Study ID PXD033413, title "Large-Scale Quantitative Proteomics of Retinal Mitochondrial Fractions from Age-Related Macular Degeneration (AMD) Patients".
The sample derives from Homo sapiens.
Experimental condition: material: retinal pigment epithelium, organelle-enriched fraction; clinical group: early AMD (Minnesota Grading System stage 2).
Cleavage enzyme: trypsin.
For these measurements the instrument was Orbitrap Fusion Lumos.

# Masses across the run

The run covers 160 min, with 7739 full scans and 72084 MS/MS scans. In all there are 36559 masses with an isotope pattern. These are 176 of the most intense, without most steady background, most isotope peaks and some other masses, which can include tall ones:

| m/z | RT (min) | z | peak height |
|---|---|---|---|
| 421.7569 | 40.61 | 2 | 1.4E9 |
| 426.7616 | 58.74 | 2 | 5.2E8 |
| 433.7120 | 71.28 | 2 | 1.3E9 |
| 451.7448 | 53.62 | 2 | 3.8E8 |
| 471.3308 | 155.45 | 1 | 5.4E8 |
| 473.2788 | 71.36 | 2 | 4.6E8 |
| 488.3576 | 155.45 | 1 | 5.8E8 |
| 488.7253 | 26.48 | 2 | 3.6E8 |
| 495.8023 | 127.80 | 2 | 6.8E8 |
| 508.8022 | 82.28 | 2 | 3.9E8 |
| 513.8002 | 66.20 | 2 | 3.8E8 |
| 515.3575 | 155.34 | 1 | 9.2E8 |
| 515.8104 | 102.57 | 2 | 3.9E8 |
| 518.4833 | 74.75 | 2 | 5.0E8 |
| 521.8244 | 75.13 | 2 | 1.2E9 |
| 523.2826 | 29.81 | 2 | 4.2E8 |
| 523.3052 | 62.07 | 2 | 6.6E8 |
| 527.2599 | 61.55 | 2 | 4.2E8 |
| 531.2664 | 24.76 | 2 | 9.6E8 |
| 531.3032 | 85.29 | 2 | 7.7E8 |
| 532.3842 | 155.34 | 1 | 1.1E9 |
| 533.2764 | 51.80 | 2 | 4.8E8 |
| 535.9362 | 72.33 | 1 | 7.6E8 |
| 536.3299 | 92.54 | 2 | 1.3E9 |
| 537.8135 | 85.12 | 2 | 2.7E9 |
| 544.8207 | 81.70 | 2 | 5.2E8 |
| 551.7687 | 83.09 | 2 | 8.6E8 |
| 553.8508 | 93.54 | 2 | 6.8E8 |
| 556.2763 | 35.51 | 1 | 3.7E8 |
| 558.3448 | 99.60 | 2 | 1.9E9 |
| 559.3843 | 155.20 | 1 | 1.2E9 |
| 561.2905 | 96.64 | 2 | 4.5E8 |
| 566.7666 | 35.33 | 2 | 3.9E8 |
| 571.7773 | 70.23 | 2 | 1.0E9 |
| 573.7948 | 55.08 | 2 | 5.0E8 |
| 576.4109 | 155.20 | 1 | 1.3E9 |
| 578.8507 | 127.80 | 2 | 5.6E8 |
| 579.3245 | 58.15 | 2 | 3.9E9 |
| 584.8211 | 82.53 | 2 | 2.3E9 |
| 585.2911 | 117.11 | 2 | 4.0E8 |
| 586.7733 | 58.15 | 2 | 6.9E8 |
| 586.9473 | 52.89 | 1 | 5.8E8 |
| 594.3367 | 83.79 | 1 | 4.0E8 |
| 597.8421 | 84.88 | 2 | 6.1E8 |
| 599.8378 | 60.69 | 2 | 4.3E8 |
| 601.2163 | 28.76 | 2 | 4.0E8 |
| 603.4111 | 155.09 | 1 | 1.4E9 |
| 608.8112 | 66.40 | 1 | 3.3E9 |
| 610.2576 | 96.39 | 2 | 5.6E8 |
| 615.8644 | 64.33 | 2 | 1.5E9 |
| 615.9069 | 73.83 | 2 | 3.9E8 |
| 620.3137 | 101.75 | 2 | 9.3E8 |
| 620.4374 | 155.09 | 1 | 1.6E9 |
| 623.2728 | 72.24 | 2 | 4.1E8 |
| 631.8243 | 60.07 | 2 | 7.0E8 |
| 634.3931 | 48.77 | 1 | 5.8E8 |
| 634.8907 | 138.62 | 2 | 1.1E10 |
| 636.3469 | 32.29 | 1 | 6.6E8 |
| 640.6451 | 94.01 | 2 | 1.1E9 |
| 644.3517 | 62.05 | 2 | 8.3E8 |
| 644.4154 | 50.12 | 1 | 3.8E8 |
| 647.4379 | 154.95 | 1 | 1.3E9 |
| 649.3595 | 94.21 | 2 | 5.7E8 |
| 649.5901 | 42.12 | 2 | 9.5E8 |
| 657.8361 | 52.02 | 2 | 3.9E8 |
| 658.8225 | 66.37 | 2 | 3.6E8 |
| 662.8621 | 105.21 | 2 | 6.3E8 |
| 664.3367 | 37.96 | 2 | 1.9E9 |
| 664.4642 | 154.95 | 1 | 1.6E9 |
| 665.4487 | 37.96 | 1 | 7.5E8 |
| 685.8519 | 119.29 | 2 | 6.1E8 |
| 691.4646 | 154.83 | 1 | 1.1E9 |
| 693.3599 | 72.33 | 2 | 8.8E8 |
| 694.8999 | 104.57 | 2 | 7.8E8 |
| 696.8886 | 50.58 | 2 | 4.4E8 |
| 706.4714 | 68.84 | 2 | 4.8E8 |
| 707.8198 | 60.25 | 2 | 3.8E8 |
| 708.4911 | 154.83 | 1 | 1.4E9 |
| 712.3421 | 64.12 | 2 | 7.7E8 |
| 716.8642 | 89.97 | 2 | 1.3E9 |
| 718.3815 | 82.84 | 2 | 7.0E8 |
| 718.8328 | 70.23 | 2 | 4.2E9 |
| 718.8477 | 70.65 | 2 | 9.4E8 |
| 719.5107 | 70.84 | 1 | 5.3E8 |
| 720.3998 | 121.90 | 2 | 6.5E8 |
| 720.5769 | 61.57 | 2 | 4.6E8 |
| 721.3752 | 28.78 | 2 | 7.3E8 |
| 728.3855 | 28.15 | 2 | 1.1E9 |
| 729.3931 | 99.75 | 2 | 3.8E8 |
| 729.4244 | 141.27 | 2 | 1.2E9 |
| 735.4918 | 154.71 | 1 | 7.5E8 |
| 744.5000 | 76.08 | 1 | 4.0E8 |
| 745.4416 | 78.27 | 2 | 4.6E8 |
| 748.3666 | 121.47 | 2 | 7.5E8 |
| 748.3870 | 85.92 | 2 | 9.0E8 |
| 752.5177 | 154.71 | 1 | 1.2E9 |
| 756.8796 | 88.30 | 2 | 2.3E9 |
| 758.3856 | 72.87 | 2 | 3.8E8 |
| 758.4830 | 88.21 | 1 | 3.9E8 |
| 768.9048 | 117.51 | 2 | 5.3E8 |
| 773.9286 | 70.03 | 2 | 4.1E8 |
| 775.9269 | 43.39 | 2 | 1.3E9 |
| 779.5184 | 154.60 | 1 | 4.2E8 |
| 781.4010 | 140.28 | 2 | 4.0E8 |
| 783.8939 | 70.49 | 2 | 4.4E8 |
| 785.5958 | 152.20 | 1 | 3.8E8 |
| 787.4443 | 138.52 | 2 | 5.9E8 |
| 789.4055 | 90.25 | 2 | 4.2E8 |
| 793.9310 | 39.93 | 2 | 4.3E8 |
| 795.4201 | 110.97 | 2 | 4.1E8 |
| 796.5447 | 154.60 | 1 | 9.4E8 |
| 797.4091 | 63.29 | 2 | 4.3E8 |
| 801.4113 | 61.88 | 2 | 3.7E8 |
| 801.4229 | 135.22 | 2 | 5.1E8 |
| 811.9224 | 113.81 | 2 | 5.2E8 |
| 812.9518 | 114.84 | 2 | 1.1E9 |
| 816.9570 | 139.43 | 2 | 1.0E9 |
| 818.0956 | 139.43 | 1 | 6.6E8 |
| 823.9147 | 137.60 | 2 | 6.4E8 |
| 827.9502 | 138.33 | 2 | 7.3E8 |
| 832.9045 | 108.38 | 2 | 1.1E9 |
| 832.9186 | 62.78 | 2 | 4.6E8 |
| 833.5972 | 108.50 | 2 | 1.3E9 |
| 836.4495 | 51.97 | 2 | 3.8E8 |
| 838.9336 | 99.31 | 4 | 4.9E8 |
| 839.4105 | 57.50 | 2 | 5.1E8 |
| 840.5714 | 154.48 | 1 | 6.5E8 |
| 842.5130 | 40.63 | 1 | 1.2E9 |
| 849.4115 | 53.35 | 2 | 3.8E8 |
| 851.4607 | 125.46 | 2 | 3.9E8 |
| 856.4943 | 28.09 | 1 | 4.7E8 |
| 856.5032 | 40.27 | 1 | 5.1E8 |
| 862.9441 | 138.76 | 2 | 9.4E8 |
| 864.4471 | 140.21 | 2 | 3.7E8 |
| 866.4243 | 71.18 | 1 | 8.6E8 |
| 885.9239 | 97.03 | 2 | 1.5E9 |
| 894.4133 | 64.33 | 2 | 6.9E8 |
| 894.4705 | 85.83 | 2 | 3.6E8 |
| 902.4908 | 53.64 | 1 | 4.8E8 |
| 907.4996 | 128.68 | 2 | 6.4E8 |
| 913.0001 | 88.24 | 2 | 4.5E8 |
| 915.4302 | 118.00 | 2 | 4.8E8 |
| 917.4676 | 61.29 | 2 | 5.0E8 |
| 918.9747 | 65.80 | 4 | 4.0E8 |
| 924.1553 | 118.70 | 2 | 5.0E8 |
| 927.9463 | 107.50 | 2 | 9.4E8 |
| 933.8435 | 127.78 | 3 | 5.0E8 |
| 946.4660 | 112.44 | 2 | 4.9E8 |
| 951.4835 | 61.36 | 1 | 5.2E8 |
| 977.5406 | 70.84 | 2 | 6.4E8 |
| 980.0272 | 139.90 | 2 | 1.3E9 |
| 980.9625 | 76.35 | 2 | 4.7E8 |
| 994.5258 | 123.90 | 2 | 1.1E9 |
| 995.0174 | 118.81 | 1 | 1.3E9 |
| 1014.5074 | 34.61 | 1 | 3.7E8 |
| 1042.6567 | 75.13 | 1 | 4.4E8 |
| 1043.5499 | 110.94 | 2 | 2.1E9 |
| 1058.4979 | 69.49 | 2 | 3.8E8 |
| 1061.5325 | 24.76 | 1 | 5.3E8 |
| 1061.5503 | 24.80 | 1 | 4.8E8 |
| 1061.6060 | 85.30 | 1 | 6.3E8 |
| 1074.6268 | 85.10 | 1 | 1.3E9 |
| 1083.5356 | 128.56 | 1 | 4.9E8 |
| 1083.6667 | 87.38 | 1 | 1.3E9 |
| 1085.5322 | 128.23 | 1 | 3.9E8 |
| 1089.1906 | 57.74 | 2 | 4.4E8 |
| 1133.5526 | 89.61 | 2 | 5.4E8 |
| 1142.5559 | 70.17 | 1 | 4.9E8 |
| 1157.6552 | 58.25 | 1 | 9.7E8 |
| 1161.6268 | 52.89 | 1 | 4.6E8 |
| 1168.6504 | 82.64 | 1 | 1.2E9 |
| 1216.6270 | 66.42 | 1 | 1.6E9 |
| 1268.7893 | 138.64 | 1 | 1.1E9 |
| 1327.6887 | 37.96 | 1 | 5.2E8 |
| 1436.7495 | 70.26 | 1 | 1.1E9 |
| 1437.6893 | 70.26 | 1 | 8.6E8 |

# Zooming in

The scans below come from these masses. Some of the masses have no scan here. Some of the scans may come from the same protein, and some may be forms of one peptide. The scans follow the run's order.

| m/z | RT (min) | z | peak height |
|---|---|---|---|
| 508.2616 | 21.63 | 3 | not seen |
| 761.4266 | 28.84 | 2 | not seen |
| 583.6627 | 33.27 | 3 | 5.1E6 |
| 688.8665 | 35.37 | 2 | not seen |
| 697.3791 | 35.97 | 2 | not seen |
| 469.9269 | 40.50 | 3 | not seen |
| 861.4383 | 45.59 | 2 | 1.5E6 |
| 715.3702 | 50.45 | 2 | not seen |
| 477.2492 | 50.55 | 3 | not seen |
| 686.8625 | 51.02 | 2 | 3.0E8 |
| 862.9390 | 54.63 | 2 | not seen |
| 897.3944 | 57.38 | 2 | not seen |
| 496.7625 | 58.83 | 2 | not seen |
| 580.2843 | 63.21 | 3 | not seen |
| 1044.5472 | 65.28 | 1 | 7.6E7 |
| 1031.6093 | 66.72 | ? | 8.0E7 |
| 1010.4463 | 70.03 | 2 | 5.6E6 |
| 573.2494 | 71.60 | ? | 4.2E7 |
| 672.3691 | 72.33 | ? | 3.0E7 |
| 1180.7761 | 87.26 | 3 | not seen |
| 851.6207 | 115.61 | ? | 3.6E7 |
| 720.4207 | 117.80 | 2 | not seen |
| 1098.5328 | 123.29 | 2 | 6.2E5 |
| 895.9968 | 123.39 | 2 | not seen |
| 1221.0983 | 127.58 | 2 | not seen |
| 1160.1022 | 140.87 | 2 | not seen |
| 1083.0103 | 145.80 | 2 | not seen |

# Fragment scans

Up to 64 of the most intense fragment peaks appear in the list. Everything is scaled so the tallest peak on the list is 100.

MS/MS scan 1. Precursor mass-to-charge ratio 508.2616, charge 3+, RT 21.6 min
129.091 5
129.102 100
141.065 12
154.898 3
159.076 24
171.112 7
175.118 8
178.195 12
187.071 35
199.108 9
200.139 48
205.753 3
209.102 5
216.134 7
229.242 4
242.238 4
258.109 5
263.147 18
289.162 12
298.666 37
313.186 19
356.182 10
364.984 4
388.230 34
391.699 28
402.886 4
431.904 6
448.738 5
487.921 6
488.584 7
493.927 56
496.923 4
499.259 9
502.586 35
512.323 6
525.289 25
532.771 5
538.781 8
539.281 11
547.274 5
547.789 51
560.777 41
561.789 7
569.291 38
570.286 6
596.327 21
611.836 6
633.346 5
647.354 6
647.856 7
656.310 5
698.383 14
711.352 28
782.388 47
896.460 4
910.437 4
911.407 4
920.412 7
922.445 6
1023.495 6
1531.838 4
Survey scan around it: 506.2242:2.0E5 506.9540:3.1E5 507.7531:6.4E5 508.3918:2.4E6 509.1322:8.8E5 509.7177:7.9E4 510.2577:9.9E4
Explained peaks:
y1: 175.118
y2: 289.162
y3: 388.230
y4: 525.289
y4^2: 263.147
y5: 596.327
y5^2: 298.666
y6: 711.352
y6^2: 356.182
y7: 782.388
y7^2: 391.699
b2: 187.071
b3: 258.109
b10^2: 499.259
a2: 159.076
Candidate sequences: {"GEAKPTRADAHVNR selected as M+1": 0.90}

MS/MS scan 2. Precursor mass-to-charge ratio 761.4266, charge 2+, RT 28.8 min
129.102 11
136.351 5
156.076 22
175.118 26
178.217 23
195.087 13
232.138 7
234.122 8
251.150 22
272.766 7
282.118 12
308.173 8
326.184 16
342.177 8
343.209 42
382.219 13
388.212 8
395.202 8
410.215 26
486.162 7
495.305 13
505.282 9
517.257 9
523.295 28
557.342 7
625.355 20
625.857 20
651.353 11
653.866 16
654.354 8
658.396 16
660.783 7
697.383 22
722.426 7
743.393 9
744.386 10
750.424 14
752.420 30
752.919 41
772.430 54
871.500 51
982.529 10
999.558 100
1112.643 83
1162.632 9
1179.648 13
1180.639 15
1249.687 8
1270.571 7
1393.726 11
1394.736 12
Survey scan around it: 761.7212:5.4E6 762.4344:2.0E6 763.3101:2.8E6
Explained peaks:
y1: 175.118
y3: 343.209
y5: 557.342
y6: 658.396
y7: 772.430
y8: 871.500
y9: 999.558
y10: 1112.643
y11: 1249.687
y11^2: 625.355
y12^2: 653.866
y13^2: 697.383
b4: 410.215
b5: 523.295
b6: 651.353
b7: 750.424
b11: 1179.648
y3-NH3: 326.184
y9-NH3: 982.529
b5-H2O: 505.282
b11-NH3: 1162.632
a4: 382.219
a5: 495.305
a7: 722.426
prec-H2O^2: 752.420
prec-NH3^2: 752.919
GH internal: 195.087
HL internal: 251.150
SGH internal: 282.118
GHL internal: 308.173
QVN internal: 342.177
SGHL internal: 395.202
y11^2 iso1: 625.857
Candidate sequences: {"KSGHLQVNTTLPAR": 0.99}

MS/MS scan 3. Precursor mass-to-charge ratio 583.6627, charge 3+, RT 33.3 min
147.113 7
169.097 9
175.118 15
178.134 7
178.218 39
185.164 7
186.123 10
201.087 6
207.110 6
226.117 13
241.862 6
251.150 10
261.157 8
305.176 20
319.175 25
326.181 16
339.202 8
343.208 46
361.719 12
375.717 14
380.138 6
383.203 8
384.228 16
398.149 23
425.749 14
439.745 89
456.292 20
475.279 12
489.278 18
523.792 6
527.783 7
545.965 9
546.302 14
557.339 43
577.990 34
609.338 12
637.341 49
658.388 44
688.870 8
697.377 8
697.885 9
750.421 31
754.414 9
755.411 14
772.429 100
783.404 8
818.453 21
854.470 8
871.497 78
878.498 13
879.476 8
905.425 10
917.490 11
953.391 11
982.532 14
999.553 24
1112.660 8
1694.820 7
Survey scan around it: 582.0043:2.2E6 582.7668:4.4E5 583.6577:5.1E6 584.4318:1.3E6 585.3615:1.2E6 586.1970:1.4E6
Against scan 2, the neutral mass is about 227.13 Da heavier. Recurring here: scan 2's y1, y3, y5, y6, y7, y8, y9 and y13^2. Shifted by that mass: that scan's b4 to 637.341 (b6 here), b5 to 750.421 (b7 here).
Explained peaks:
y1: 175.118
y3: 343.208
y4: 456.292
y5: 557.339
y6: 658.388
y7: 772.429
y8: 871.497
y9: 999.553
y13^2: 697.377
y15^2: 818.453
y15^3: 545.965
b6: 637.341
b6^2: 319.175
b7: 750.421
b7^2: 375.717
b8^2: 439.745
b9^2: 489.278
b10^2: 546.302
y3-NH3: 326.181
y7-H2O: 754.414
y7-NH3: 755.411
y8-NH3: 854.470
y9-NH3: 982.532
y13-NH3^2: 688.870
b3-NH3: 339.202
prec-NH3^3: 577.990
PA internal: 169.097
HL internal: 251.150
y13^2 iso1: 697.885
Candidate sequences: {"LGK[Carbamidomethyl]SGHLQVNTTLPAR": 0.70}

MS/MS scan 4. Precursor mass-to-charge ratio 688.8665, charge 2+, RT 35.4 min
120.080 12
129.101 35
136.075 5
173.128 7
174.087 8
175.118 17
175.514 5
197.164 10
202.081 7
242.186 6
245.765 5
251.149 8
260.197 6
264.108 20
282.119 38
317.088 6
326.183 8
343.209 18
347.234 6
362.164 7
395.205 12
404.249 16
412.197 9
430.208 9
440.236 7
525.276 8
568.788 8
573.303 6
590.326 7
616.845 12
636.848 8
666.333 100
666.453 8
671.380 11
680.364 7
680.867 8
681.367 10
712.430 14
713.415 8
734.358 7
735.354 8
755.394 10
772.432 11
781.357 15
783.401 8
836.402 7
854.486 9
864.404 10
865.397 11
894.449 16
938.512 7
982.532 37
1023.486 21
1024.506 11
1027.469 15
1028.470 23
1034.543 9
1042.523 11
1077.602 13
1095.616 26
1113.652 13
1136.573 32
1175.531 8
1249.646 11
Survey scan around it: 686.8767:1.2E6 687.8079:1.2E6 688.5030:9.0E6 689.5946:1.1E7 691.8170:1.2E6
Explained peaks:
y1: 175.118
y3: 343.209
y7: 772.432
y9: 982.532
y10: 1095.616
y11^2: 616.845
b3: 282.119
b4: 395.205
y3-NH3: 326.183
y10-H2O: 1077.602
b3-H2O: 264.108
Candidate sequences: {"SGHLQ[Ammonia-loss]VNTTLPAR": 0.35, "SGHLQVN[Ammonia-loss]TTLPAR": 0.30}
Positional isomers that this scan does not fully resolve.

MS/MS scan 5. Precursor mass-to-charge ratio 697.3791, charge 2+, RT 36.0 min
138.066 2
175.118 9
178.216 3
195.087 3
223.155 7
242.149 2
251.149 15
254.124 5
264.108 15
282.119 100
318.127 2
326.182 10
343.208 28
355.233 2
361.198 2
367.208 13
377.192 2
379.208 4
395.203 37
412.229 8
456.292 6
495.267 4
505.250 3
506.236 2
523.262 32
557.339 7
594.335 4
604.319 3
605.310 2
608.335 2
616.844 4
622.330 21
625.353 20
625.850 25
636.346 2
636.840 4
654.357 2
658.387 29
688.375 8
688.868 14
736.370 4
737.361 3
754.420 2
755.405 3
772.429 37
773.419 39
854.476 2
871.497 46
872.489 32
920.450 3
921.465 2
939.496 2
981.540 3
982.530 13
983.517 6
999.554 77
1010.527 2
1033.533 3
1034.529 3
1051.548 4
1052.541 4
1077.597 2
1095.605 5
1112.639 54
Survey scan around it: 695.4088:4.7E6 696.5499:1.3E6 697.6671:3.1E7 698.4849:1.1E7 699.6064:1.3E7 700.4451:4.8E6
Relative to scan 2, the neutral mass is about 128.10 Da lighter. Shared peaks include that scan's y3, y5, y6, y7, y8, y9, y10 and y11^2. Shifted by that mass: that scan's b4 to 282.119 (b3 here), b5 to 395.203 (b4 here), b6 to 523.262 (b5 here), b7 to 622.330 (b6 here), b11 to 1051.548 (b10 here).
Explained peaks:
y1: 175.118
y3: 343.208
y4: 456.292
y5: 557.339
y6: 658.387
y7: 772.429
y8: 871.497
y9: 999.554
y10: 1112.639
y11^2: 625.353
b3: 282.119
b4: 395.203
b5: 523.262
b6: 622.330
b7: 736.370
b10: 1051.548
y3-NH3: 326.182
y7-H2O: 754.420
y7-NH3: 755.405
y8-NH3: 854.476
y9-H2O: 981.540
y9-NH3: 982.530
y10-NH3: 1095.605
y11-NH3^2: 616.844
b3-H2O: 264.108
b4-H2O: 377.192
b5-H2O: 505.250
b5-NH3: 506.236
b6-H2O: 604.319
b9-H2O: 920.450
b10-H2O: 1033.533
b10-NH3: 1034.529
a3: 254.124
a4: 367.208
a5: 495.267
a6: 594.335
prec-H2O^2: 688.375
prec-NH3^2: 688.868
GH internal: 195.087
HL-CO internal: 223.155
LQ internal: 242.149
HL internal: 251.149
HLQ internal: 379.208
y11^2 iso1: 625.850
Candidate sequences: {"SGHLQVNTTLPAR": 0.99}

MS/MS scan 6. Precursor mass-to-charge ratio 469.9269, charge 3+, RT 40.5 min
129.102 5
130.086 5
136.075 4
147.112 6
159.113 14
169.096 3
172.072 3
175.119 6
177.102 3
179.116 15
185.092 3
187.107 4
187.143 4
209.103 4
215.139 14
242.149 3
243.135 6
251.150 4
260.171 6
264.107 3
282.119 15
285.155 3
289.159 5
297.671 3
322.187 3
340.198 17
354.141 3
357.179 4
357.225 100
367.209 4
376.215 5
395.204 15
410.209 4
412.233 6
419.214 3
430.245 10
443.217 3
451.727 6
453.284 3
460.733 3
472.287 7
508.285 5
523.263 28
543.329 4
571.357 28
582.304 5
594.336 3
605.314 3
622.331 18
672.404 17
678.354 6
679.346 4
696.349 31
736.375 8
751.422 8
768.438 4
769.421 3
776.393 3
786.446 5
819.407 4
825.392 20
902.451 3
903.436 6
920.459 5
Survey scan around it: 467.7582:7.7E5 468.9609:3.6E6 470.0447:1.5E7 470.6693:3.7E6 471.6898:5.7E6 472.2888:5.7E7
Against scan 5, the neutral mass is about 14.02 Da heavier. Shared peaks include scan 5's b3, b4, b5, b6 and b7. Moved by the same mass: that scan's y3 to 357.225, y5 to 571.357, y6 to 672.404, y7 to 786.446.
Explained peaks:
y2: 260.171
y3: 357.225
y3^2: 179.116
y5: 571.357
y6: 672.404
y7: 786.446
b3: 282.119
b4: 395.204
b5: 523.263
b6: 622.331
b7: 736.375
b8^2: 419.214
y3-NH3: 340.198
y4-NH3: 453.284
y7-H2O: 768.438
y7-NH3: 769.421
b3-H2O: 264.107
b8-H2O: 819.407
b8-H2O^2: 410.209
b9-H2O: 920.459
b9-H2O^2: 460.733
a4: 367.209
a6: 594.336
PA internal: 169.096
TL-CO internal: 187.143
TL internal: 215.139
LQ internal: 242.149
HL internal: 251.150
Candidate sequences: {"SGHLQVNTTLPAR[Methyl]": 0.75}

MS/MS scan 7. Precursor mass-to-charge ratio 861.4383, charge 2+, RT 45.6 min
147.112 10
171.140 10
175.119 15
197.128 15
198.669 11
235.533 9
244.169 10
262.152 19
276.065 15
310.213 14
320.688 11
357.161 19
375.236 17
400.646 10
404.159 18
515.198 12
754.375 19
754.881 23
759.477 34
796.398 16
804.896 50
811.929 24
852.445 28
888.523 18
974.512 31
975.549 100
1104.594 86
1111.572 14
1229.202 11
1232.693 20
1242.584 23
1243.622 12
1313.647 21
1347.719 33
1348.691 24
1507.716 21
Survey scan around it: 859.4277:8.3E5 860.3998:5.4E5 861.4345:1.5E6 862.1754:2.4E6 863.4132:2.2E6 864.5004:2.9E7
Explained peaks:
y1: 175.119
y2: 262.152
y3: 375.236
y7: 759.477
y8: 888.523
y9: 975.549
y10: 1104.594
y11: 1232.693
y12: 1347.719
y13^2: 754.375
y14^2: 804.896
y14-NH3^2: 796.398
b2-H2O: 197.128
b3-H2O: 357.161
prec-H2O^2: 852.445
C[Carbamidomethyl]D internal: 276.065
C[Carbamidomethyl]DK internal: 404.159
y13^2 iso1: 754.881
Candidate sequences: {"ITC[Carbamidomethyl]DKESEGTLLLSR": 0.99}

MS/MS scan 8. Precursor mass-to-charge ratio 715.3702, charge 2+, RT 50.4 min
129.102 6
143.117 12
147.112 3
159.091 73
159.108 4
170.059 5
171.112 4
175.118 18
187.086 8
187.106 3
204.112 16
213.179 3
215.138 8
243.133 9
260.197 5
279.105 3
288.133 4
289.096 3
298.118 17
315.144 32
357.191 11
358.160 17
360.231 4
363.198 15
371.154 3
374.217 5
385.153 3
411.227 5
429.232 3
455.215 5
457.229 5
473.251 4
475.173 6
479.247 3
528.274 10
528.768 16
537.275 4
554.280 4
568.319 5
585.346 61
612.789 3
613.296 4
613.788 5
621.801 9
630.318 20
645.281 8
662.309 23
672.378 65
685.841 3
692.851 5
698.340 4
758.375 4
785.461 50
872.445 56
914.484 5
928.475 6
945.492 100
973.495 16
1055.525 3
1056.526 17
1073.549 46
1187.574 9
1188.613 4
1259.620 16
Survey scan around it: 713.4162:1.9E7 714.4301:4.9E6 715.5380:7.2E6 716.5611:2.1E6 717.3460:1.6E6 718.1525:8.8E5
Explained peaks:
y1: 175.118
y2: 360.231
y4: 585.346
y5: 672.378
y6: 785.461
y7: 945.492
y7^2: 473.251
y8: 1073.549
y8^2: 537.275
y9: 1259.620
y9^2: 630.318
b2: 171.112
b3: 357.191
b5: 645.281
y4-NH3: 568.319
y8-NH3: 1056.526
y8-H2O^2: 528.274
y8-NH3^2: 528.768
y9-NH3^2: 621.801
a2: 143.117
QC[Carbamidomethyl] internal: 289.096
WQ internal: 315.144
WQC[Carbamidomethyl] internal: 475.173
imm. W: 159.091
Candidate sequences: {"GIWQC[Carbamidomethyl]LSPQK[Carbamidomethyl]R": 0.90}

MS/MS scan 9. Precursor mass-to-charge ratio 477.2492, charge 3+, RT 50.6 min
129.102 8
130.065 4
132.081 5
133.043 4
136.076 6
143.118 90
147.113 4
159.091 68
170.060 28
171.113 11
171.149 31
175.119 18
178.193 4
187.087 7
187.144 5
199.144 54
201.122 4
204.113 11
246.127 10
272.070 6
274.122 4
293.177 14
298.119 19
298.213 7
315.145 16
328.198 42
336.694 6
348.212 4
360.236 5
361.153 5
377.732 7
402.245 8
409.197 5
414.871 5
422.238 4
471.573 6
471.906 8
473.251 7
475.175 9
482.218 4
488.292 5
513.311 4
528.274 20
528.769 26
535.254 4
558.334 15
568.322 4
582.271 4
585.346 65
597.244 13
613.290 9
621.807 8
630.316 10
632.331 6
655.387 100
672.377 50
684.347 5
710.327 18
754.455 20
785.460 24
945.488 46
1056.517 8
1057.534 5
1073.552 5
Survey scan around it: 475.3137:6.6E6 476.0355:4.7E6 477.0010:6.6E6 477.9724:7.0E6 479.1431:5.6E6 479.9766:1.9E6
The same neutral mass as scan 8, at another charge and at about the same time. The peaks in common include that scan's y2, y4, y5, y6, y7, y7^2, y8 and y9^2.
Explained peaks:
y1: 175.119
y2: 360.236
y3: 488.292
y4: 585.346
y4^2: 293.177
y5: 672.377
y5^2: 336.694
y6: 785.460
y7: 945.488
y7^2: 473.251
y8: 1073.552
y9^2: 630.316
b2: 171.113
y4-NH3: 568.322
y8-NH3: 1056.517
y8-H2O^2: 528.274
y8-NH3^2: 528.769
y9-NH3^2: 621.807
a2: 143.118
prec-NH3^3: 471.573
LS internal: 201.122
C[Carbamidomethyl]L-CO internal: 246.127
C[Carbamidomethyl]L internal: 274.122
WQ internal: 315.145
C[Carbamidomethyl]LS internal: 361.153
WQC[Carbamidomethyl] internal: 475.175
imm. C(cam): 133.043
imm. W: 159.091
prec-NH3^3 iso1: 471.906
Candidate sequences: {"GIWQC[Carbamidomethyl]LSPQK[Carbamidomethyl]R": 0.90}

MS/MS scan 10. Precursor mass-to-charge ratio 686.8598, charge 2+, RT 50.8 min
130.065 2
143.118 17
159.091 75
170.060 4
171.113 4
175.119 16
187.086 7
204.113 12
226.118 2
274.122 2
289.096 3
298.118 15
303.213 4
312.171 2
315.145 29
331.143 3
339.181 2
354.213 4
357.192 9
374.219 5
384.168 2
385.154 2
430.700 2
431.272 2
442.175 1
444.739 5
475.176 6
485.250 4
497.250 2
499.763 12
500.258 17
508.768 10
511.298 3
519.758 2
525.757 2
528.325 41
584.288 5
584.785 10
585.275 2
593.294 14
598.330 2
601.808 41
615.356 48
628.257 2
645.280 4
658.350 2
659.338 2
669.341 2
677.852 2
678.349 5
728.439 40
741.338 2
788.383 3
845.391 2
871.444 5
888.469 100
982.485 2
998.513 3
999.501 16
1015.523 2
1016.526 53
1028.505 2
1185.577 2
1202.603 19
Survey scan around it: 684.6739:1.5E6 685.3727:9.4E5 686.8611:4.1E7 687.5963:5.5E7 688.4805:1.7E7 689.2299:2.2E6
Against scan 9, this peptide measures about 57.02 Da lighter. Shared peaks include scan 9's b2 and y1. Shifted by that mass: that scan's y2 to 303.213, y3 to 431.272, y4 to 528.325, y5 to 615.356, y6 to 728.439.
Explained peaks:
y1: 175.119
y2: 303.213
y3: 431.272
y4: 528.325
y5: 615.356
y6: 728.439
y7: 888.469
y7^2: 444.739
y8: 1016.526
y8^2: 508.768
y9: 1202.603
y9^2: 601.808
y10^2: 658.350
b2: 171.113
b3: 357.192
b4: 485.250
b5: 645.280
b7: 845.391
y4-NH3: 511.298
y5-NH3: 598.330
y7-NH3: 871.444
y8-H2O: 998.513
y8-NH3: 999.501
y8-H2O^2: 499.763
y8-NH3^2: 500.258
y9-NH3: 1185.577
y9-NH3^2: 593.294
b3-H2O: 339.181
b5-NH3: 628.257
b6-NH3: 741.338
a2: 143.118
prec-H2O^2: 677.852
prec-NH3^2: 678.349
PQ internal: 226.118
C[Carbamidomethyl]L internal: 274.122
QC[Carbamidomethyl] internal: 289.096
WQ internal: 315.145
PQK internal: 354.213
WQC[Carbamidomethyl] internal: 475.176
imm. W: 159.091
Candidate sequences: {"GIWQC[Carbamidomethyl]LSPQKR": 0.99}

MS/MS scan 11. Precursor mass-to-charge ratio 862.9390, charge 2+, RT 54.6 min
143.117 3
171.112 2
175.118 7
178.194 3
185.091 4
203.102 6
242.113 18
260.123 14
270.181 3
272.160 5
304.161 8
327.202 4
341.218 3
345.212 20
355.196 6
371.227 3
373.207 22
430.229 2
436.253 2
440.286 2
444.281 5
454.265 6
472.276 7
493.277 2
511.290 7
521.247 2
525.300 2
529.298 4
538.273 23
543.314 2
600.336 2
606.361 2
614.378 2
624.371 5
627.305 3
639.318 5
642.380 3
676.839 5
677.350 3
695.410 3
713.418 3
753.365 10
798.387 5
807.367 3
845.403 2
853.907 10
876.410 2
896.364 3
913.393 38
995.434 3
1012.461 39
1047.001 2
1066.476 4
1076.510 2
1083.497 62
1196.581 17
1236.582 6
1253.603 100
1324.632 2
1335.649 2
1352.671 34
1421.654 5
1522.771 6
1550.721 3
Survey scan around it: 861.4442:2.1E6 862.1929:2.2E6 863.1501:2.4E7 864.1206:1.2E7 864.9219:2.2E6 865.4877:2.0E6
Explained peaks:
y1: 175.118
y2: 304.161
y4: 538.273
y5: 639.318
y6: 753.365
y7: 913.393
y8: 1012.461
y9: 1083.497
y10: 1196.581
y11: 1253.603
y11^2: 627.305
y12: 1352.671
y12^2: 676.839
y14: 1522.771
b2: 203.102
b3: 260.123
b4: 373.207
b5: 472.276
b6: 529.298
b7: 642.380
b8: 713.418
y4-NH3: 521.247
y7-NH3: 896.364
y8-NH3: 995.434
y9-NH3: 1066.476
y11-NH3: 1236.582
y12-NH3: 1335.649
b2-H2O: 185.091
b3-H2O: 242.113
b4-H2O: 355.196
b5-H2O: 454.265
b6-H2O: 511.290
b7-H2O: 624.371
b8-H2O: 695.410
a4: 345.212
a5: 444.281
GL-CO internal: 143.117
GL internal: 171.112
GLV internal: 270.181
TGL internal: 272.160
GLVG internal: 327.202
VGLA internal: 341.218
TGLV internal: 371.227
Candidate sequences: {"TTGLVGLAVC[Carbamidomethyl]NTPHER": 0.99}

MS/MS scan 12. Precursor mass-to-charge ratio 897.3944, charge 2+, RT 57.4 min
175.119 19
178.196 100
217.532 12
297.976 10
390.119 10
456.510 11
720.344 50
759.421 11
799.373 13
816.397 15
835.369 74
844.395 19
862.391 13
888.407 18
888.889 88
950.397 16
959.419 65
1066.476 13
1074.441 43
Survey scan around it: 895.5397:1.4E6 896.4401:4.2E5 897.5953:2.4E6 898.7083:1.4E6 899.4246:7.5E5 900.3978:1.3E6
Explained peaks:
y1: 175.119
y6: 720.344
y7: 835.369
y8: 950.397
b6: 844.395
b7: 959.419
b8: 1074.441
a6: 816.397
prec-NH3^2: 888.889
Candidate sequences: {"RPC[Carbamidomethyl]PFWN[Deamidated]DISQC[Carbamidomethyl]GR": 0.90}

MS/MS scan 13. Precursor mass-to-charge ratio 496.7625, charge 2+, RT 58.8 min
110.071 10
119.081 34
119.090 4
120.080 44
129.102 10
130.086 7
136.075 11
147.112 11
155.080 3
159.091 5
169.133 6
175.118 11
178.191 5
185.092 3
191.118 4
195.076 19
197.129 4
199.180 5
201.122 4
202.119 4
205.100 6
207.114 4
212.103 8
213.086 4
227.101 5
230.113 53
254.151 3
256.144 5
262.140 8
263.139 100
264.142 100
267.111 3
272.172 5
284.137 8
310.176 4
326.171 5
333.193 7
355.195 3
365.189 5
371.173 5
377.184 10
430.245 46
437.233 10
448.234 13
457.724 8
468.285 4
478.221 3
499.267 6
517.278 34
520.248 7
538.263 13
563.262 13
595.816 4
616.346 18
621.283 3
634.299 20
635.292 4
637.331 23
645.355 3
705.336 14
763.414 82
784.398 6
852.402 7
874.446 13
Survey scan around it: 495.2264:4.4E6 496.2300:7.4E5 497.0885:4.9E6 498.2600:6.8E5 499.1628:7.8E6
Explained peaks:
y1: 147.112
y2: 333.193
y3: 430.245
y4: 517.278
y5: 616.346
y6: 763.414
b2: 230.113
b3: 377.184
y1-H2O: 129.102
y1-NH3: 130.086
y4-H2O: 499.267
y7-NH3: 874.446
y7-H2O^2: 437.233
b2-H2O: 212.103
b2-NH3: 213.086
a2: 202.119
SPW internal: 371.173
imm. F: 120.080
imm. W: 159.091
Candidate sequences: {"TQFVSPWK": 0.99}

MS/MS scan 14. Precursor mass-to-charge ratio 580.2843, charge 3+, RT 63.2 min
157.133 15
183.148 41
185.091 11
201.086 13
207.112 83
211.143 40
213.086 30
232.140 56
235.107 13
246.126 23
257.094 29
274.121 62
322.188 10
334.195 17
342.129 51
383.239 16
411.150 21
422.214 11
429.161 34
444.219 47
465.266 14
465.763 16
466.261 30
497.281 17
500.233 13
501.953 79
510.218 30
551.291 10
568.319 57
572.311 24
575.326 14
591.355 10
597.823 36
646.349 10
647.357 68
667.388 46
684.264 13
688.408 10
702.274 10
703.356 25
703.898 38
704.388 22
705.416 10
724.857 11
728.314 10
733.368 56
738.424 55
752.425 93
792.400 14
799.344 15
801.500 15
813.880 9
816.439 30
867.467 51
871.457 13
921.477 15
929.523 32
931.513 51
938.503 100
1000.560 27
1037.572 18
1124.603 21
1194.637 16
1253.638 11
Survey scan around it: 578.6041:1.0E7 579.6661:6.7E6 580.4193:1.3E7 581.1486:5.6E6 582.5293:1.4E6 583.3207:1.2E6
Explained peaks:
y3: 383.239
y4: 497.281
y5: 568.319
y6: 667.388
y6^2: 334.195
y7: 738.424
y8: 867.467
y9: 938.503
y10: 1037.572
y11: 1124.603
y12: 1253.638
y14^2: 733.368
b2: 274.121
b6: 702.274
y5-NH3: 551.291
y9-NH3: 921.477
y14-NH3^2: 724.857
b6-H2O: 684.264
a2: 246.126
PDE internal: 342.129
VANH internal: 422.214
PDES internal: 429.161
Candidate sequences: {"IC[Carbamidomethyl]PDESVAEAVANHVK": 0.99}

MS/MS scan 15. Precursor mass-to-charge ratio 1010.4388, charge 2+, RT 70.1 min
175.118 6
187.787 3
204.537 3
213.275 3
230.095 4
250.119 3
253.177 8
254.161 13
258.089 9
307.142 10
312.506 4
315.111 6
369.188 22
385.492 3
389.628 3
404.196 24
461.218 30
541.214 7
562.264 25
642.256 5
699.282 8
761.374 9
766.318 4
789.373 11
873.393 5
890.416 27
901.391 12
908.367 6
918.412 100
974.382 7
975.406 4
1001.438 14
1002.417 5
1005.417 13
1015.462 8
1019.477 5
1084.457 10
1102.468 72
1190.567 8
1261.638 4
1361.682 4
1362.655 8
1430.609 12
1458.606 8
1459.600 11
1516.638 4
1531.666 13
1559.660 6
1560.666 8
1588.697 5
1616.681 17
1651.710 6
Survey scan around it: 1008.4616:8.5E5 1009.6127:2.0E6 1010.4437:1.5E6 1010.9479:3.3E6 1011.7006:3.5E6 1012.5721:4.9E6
Explained peaks: no ion series assigned
Candidate sequences: unknown

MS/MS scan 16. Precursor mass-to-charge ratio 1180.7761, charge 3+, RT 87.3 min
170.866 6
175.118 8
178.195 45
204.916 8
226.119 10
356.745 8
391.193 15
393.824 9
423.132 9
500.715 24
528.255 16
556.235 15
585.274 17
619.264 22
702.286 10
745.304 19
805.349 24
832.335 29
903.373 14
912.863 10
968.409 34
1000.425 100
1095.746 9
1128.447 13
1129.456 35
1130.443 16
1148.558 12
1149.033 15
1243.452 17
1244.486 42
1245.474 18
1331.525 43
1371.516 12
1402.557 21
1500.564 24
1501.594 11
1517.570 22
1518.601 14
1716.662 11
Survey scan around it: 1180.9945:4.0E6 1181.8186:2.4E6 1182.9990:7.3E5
Explained peaks:
y1: 175.118
y3: 391.193
y4: 528.255
y5: 585.274
y6: 745.304
y7: 832.335
y8: 903.373
y9: 1000.425
y9^2: 500.715
y10: 1129.456
y11: 1244.486
y12: 1331.525
y13: 1402.557
y14: 1517.570
y16^2: 912.863
b5: 619.264
b6: 805.349
b7: 968.409
b8: 1128.447
b9: 1243.452
b10: 1371.516
b11: 1500.564
b13: 1716.662
y10-H2O^2: 556.235
DC[Carbamidomethyl]F internal: 423.132
Candidate sequences: {"C[Carbamidomethyl]IPQ[Ammonia-loss]HWYC[Carbamidomethyl]DQETDC[Carbamidomethyl]FDASDEPASC[Carbamidomethyl]GHSER": 0.70}

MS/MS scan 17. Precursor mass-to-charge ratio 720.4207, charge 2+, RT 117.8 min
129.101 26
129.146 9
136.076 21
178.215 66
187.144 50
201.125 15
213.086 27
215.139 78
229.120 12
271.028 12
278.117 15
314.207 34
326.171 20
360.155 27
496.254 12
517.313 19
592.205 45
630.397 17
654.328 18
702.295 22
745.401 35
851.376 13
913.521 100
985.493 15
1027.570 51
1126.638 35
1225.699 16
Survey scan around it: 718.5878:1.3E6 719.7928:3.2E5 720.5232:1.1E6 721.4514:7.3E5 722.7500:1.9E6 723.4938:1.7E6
Explained peaks:
y4: 517.313
y5: 630.397
y7: 913.521
y8: 1027.570
y9: 1126.638
y10: 1225.699
b2: 215.139
b3: 314.207
a2: 187.144
Candidate sequences: {"TLVVNPWLTQVR[Methyl]": 0.85}

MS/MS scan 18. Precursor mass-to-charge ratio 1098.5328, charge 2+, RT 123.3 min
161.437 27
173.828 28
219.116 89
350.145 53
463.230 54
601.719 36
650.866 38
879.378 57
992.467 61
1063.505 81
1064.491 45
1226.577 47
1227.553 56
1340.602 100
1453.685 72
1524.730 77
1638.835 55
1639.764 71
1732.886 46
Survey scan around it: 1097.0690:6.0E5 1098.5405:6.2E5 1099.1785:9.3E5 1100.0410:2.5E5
Explained peaks:
y7: 879.378
y8: 992.467
y9: 1063.505
y10: 1226.577
y11: 1340.602
y12: 1453.685
y13: 1524.730
a2: 219.116
Candidate sequences: {"M[Oxidation]VPTINAINYALGNE[Methyl]MVC[Carbamidomethyl]R": 0.25, "M[Oxidation]VPTINAINYALGNEMVC[Carbamidomethyl]R[Methyl]": 0.10}
Positional isomers that this scan does not fully resolve.

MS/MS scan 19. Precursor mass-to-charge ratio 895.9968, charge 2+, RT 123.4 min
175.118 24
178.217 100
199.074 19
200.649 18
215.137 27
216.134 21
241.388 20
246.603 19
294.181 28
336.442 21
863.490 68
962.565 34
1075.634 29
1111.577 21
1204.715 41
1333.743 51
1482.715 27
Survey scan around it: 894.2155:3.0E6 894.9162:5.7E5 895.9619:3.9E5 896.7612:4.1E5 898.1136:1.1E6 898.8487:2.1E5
Explained peaks:
y1: 175.118
y7: 863.490
y8: 962.565
y9: 1075.634
y10: 1204.715
y11: 1333.743
a2: 215.137
SK internal: 216.134
Candidate sequences: {"EISKEELVAVLELYR": 0.90}

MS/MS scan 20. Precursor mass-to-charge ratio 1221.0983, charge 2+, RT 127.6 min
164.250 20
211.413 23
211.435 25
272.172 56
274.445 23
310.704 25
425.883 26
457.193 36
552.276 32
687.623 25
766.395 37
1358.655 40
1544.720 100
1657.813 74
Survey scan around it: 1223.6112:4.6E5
Explained peaks:
y2: 272.172
y11: 1358.655
y13: 1544.720
y14: 1657.813
b4: 457.193
b5-H2O: 552.276
b7-H2O: 766.395
Candidate sequences: {"TPEELTILGETQEEEDEILPR": 0.90}

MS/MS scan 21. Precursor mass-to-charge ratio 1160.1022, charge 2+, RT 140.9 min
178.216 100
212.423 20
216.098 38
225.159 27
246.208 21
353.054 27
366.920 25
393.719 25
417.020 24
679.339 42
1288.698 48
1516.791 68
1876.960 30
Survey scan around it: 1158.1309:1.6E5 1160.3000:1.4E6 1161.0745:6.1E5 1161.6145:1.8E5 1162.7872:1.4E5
Explained peaks:
y11: 1288.698
y13: 1516.791
y16: 1876.960
b2: 216.098
Candidate sequences: {"SQVQFNVEVLC[Carbamidomethyl]QELTANIVK": 0.60}

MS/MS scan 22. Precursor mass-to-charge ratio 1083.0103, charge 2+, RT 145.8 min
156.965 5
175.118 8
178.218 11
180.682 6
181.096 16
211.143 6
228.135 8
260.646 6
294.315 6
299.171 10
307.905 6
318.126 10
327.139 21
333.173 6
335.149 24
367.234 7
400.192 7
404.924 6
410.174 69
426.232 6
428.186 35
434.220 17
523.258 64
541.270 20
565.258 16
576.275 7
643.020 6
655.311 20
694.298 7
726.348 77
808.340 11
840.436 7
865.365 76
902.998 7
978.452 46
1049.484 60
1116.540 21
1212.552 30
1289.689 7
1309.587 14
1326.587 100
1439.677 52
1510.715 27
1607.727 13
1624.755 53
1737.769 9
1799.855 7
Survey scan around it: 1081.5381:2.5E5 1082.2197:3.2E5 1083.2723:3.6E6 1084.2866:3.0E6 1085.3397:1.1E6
Explained peaks: no ion series assigned
Candidate sequences: unknown

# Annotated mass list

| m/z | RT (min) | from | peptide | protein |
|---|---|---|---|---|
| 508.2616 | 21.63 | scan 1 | GEAKPTRADAHVNR selected as M+1 | GRAMD2B |
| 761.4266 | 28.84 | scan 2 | KSGHLQVNTTLPAR | RGR |
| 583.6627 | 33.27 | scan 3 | LGK[Carbamidomethyl]SGHLQVNTTLPAR (uncertain) | RGR, if the peptide is right |
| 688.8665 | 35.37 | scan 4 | SGHLQ[Ammonia-loss]VNTTLPAR (only a guess) | RGR, if the peptide is right |
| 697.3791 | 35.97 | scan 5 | SGHLQVNTTLPAR | RGR |
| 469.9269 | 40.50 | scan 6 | SGHLQVNTTLPAR[Methyl] (uncertain) | RGR, if the peptide is right |
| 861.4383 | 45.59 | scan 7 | ITC[Carbamidomethyl]DKESEGTLLLSR | TDRKH |
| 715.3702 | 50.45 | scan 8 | GIWQC[Carbamidomethyl]LSPQK[Carbamidomethyl]R | RGR |
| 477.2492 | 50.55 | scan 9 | GIWQC[Carbamidomethyl]LSPQK[Carbamidomethyl]R | RGR |
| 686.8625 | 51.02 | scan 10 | GIWQC[Carbamidomethyl]LSPQKR | RGR |
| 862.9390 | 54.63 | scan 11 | TTGLVGLAVC[Carbamidomethyl]NTPHER | NDUFA5 |
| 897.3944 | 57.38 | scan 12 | RPC[Carbamidomethyl]PFWN[Deamidated]DISQC[Carbamidomethyl]GR | ERO1A |
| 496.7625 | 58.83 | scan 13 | TQFVSPWK | AP3B1 |
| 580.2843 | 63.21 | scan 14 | IC[Carbamidomethyl]PDESVAEAVANHVK | IMPG2 |
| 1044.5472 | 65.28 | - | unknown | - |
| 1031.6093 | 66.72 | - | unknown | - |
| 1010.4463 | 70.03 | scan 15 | unknown | - |
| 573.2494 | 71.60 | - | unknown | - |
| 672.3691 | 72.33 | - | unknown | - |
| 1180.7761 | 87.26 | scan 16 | C[Carbamidomethyl]IPQ[Ammonia-loss]HWYC[Carbamidomethyl]DQETDC[Carbamidomethyl]FDASDEPASC[Carbamidomethyl]GHSER (uncertain) | LRP2, if the peptide is right |
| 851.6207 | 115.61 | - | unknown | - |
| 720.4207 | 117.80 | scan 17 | TLVVNPWLTQVR[Methyl] | LRP2 |
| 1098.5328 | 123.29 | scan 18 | M[Oxidation]VPTINAINYALGNE[Methyl]MVC[Carbamidomethyl]R (only a guess) | RGR, if the peptide is right |
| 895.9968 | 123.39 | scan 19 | EISKEELVAVLELYR | TPCN1 |
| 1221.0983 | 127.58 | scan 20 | TPEELTILGETQEEEDEILPR | CLCN6 |
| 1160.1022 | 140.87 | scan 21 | SQVQFNVEVLC[Carbamidomethyl]QELTANIVK (uncertain) | GRAMD2B, if the peptide is right |
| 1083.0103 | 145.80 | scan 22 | unknown | - |

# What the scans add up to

- Scans 2, 5, 8, 9 and 10: 3 peptides of RPE-retinal G protein-coupled receptor (RGR, P47804). These scans cover residues 205-218 and 275-285 of its 291 residues. Scans 3, 4, 6 and 18 may belong here too.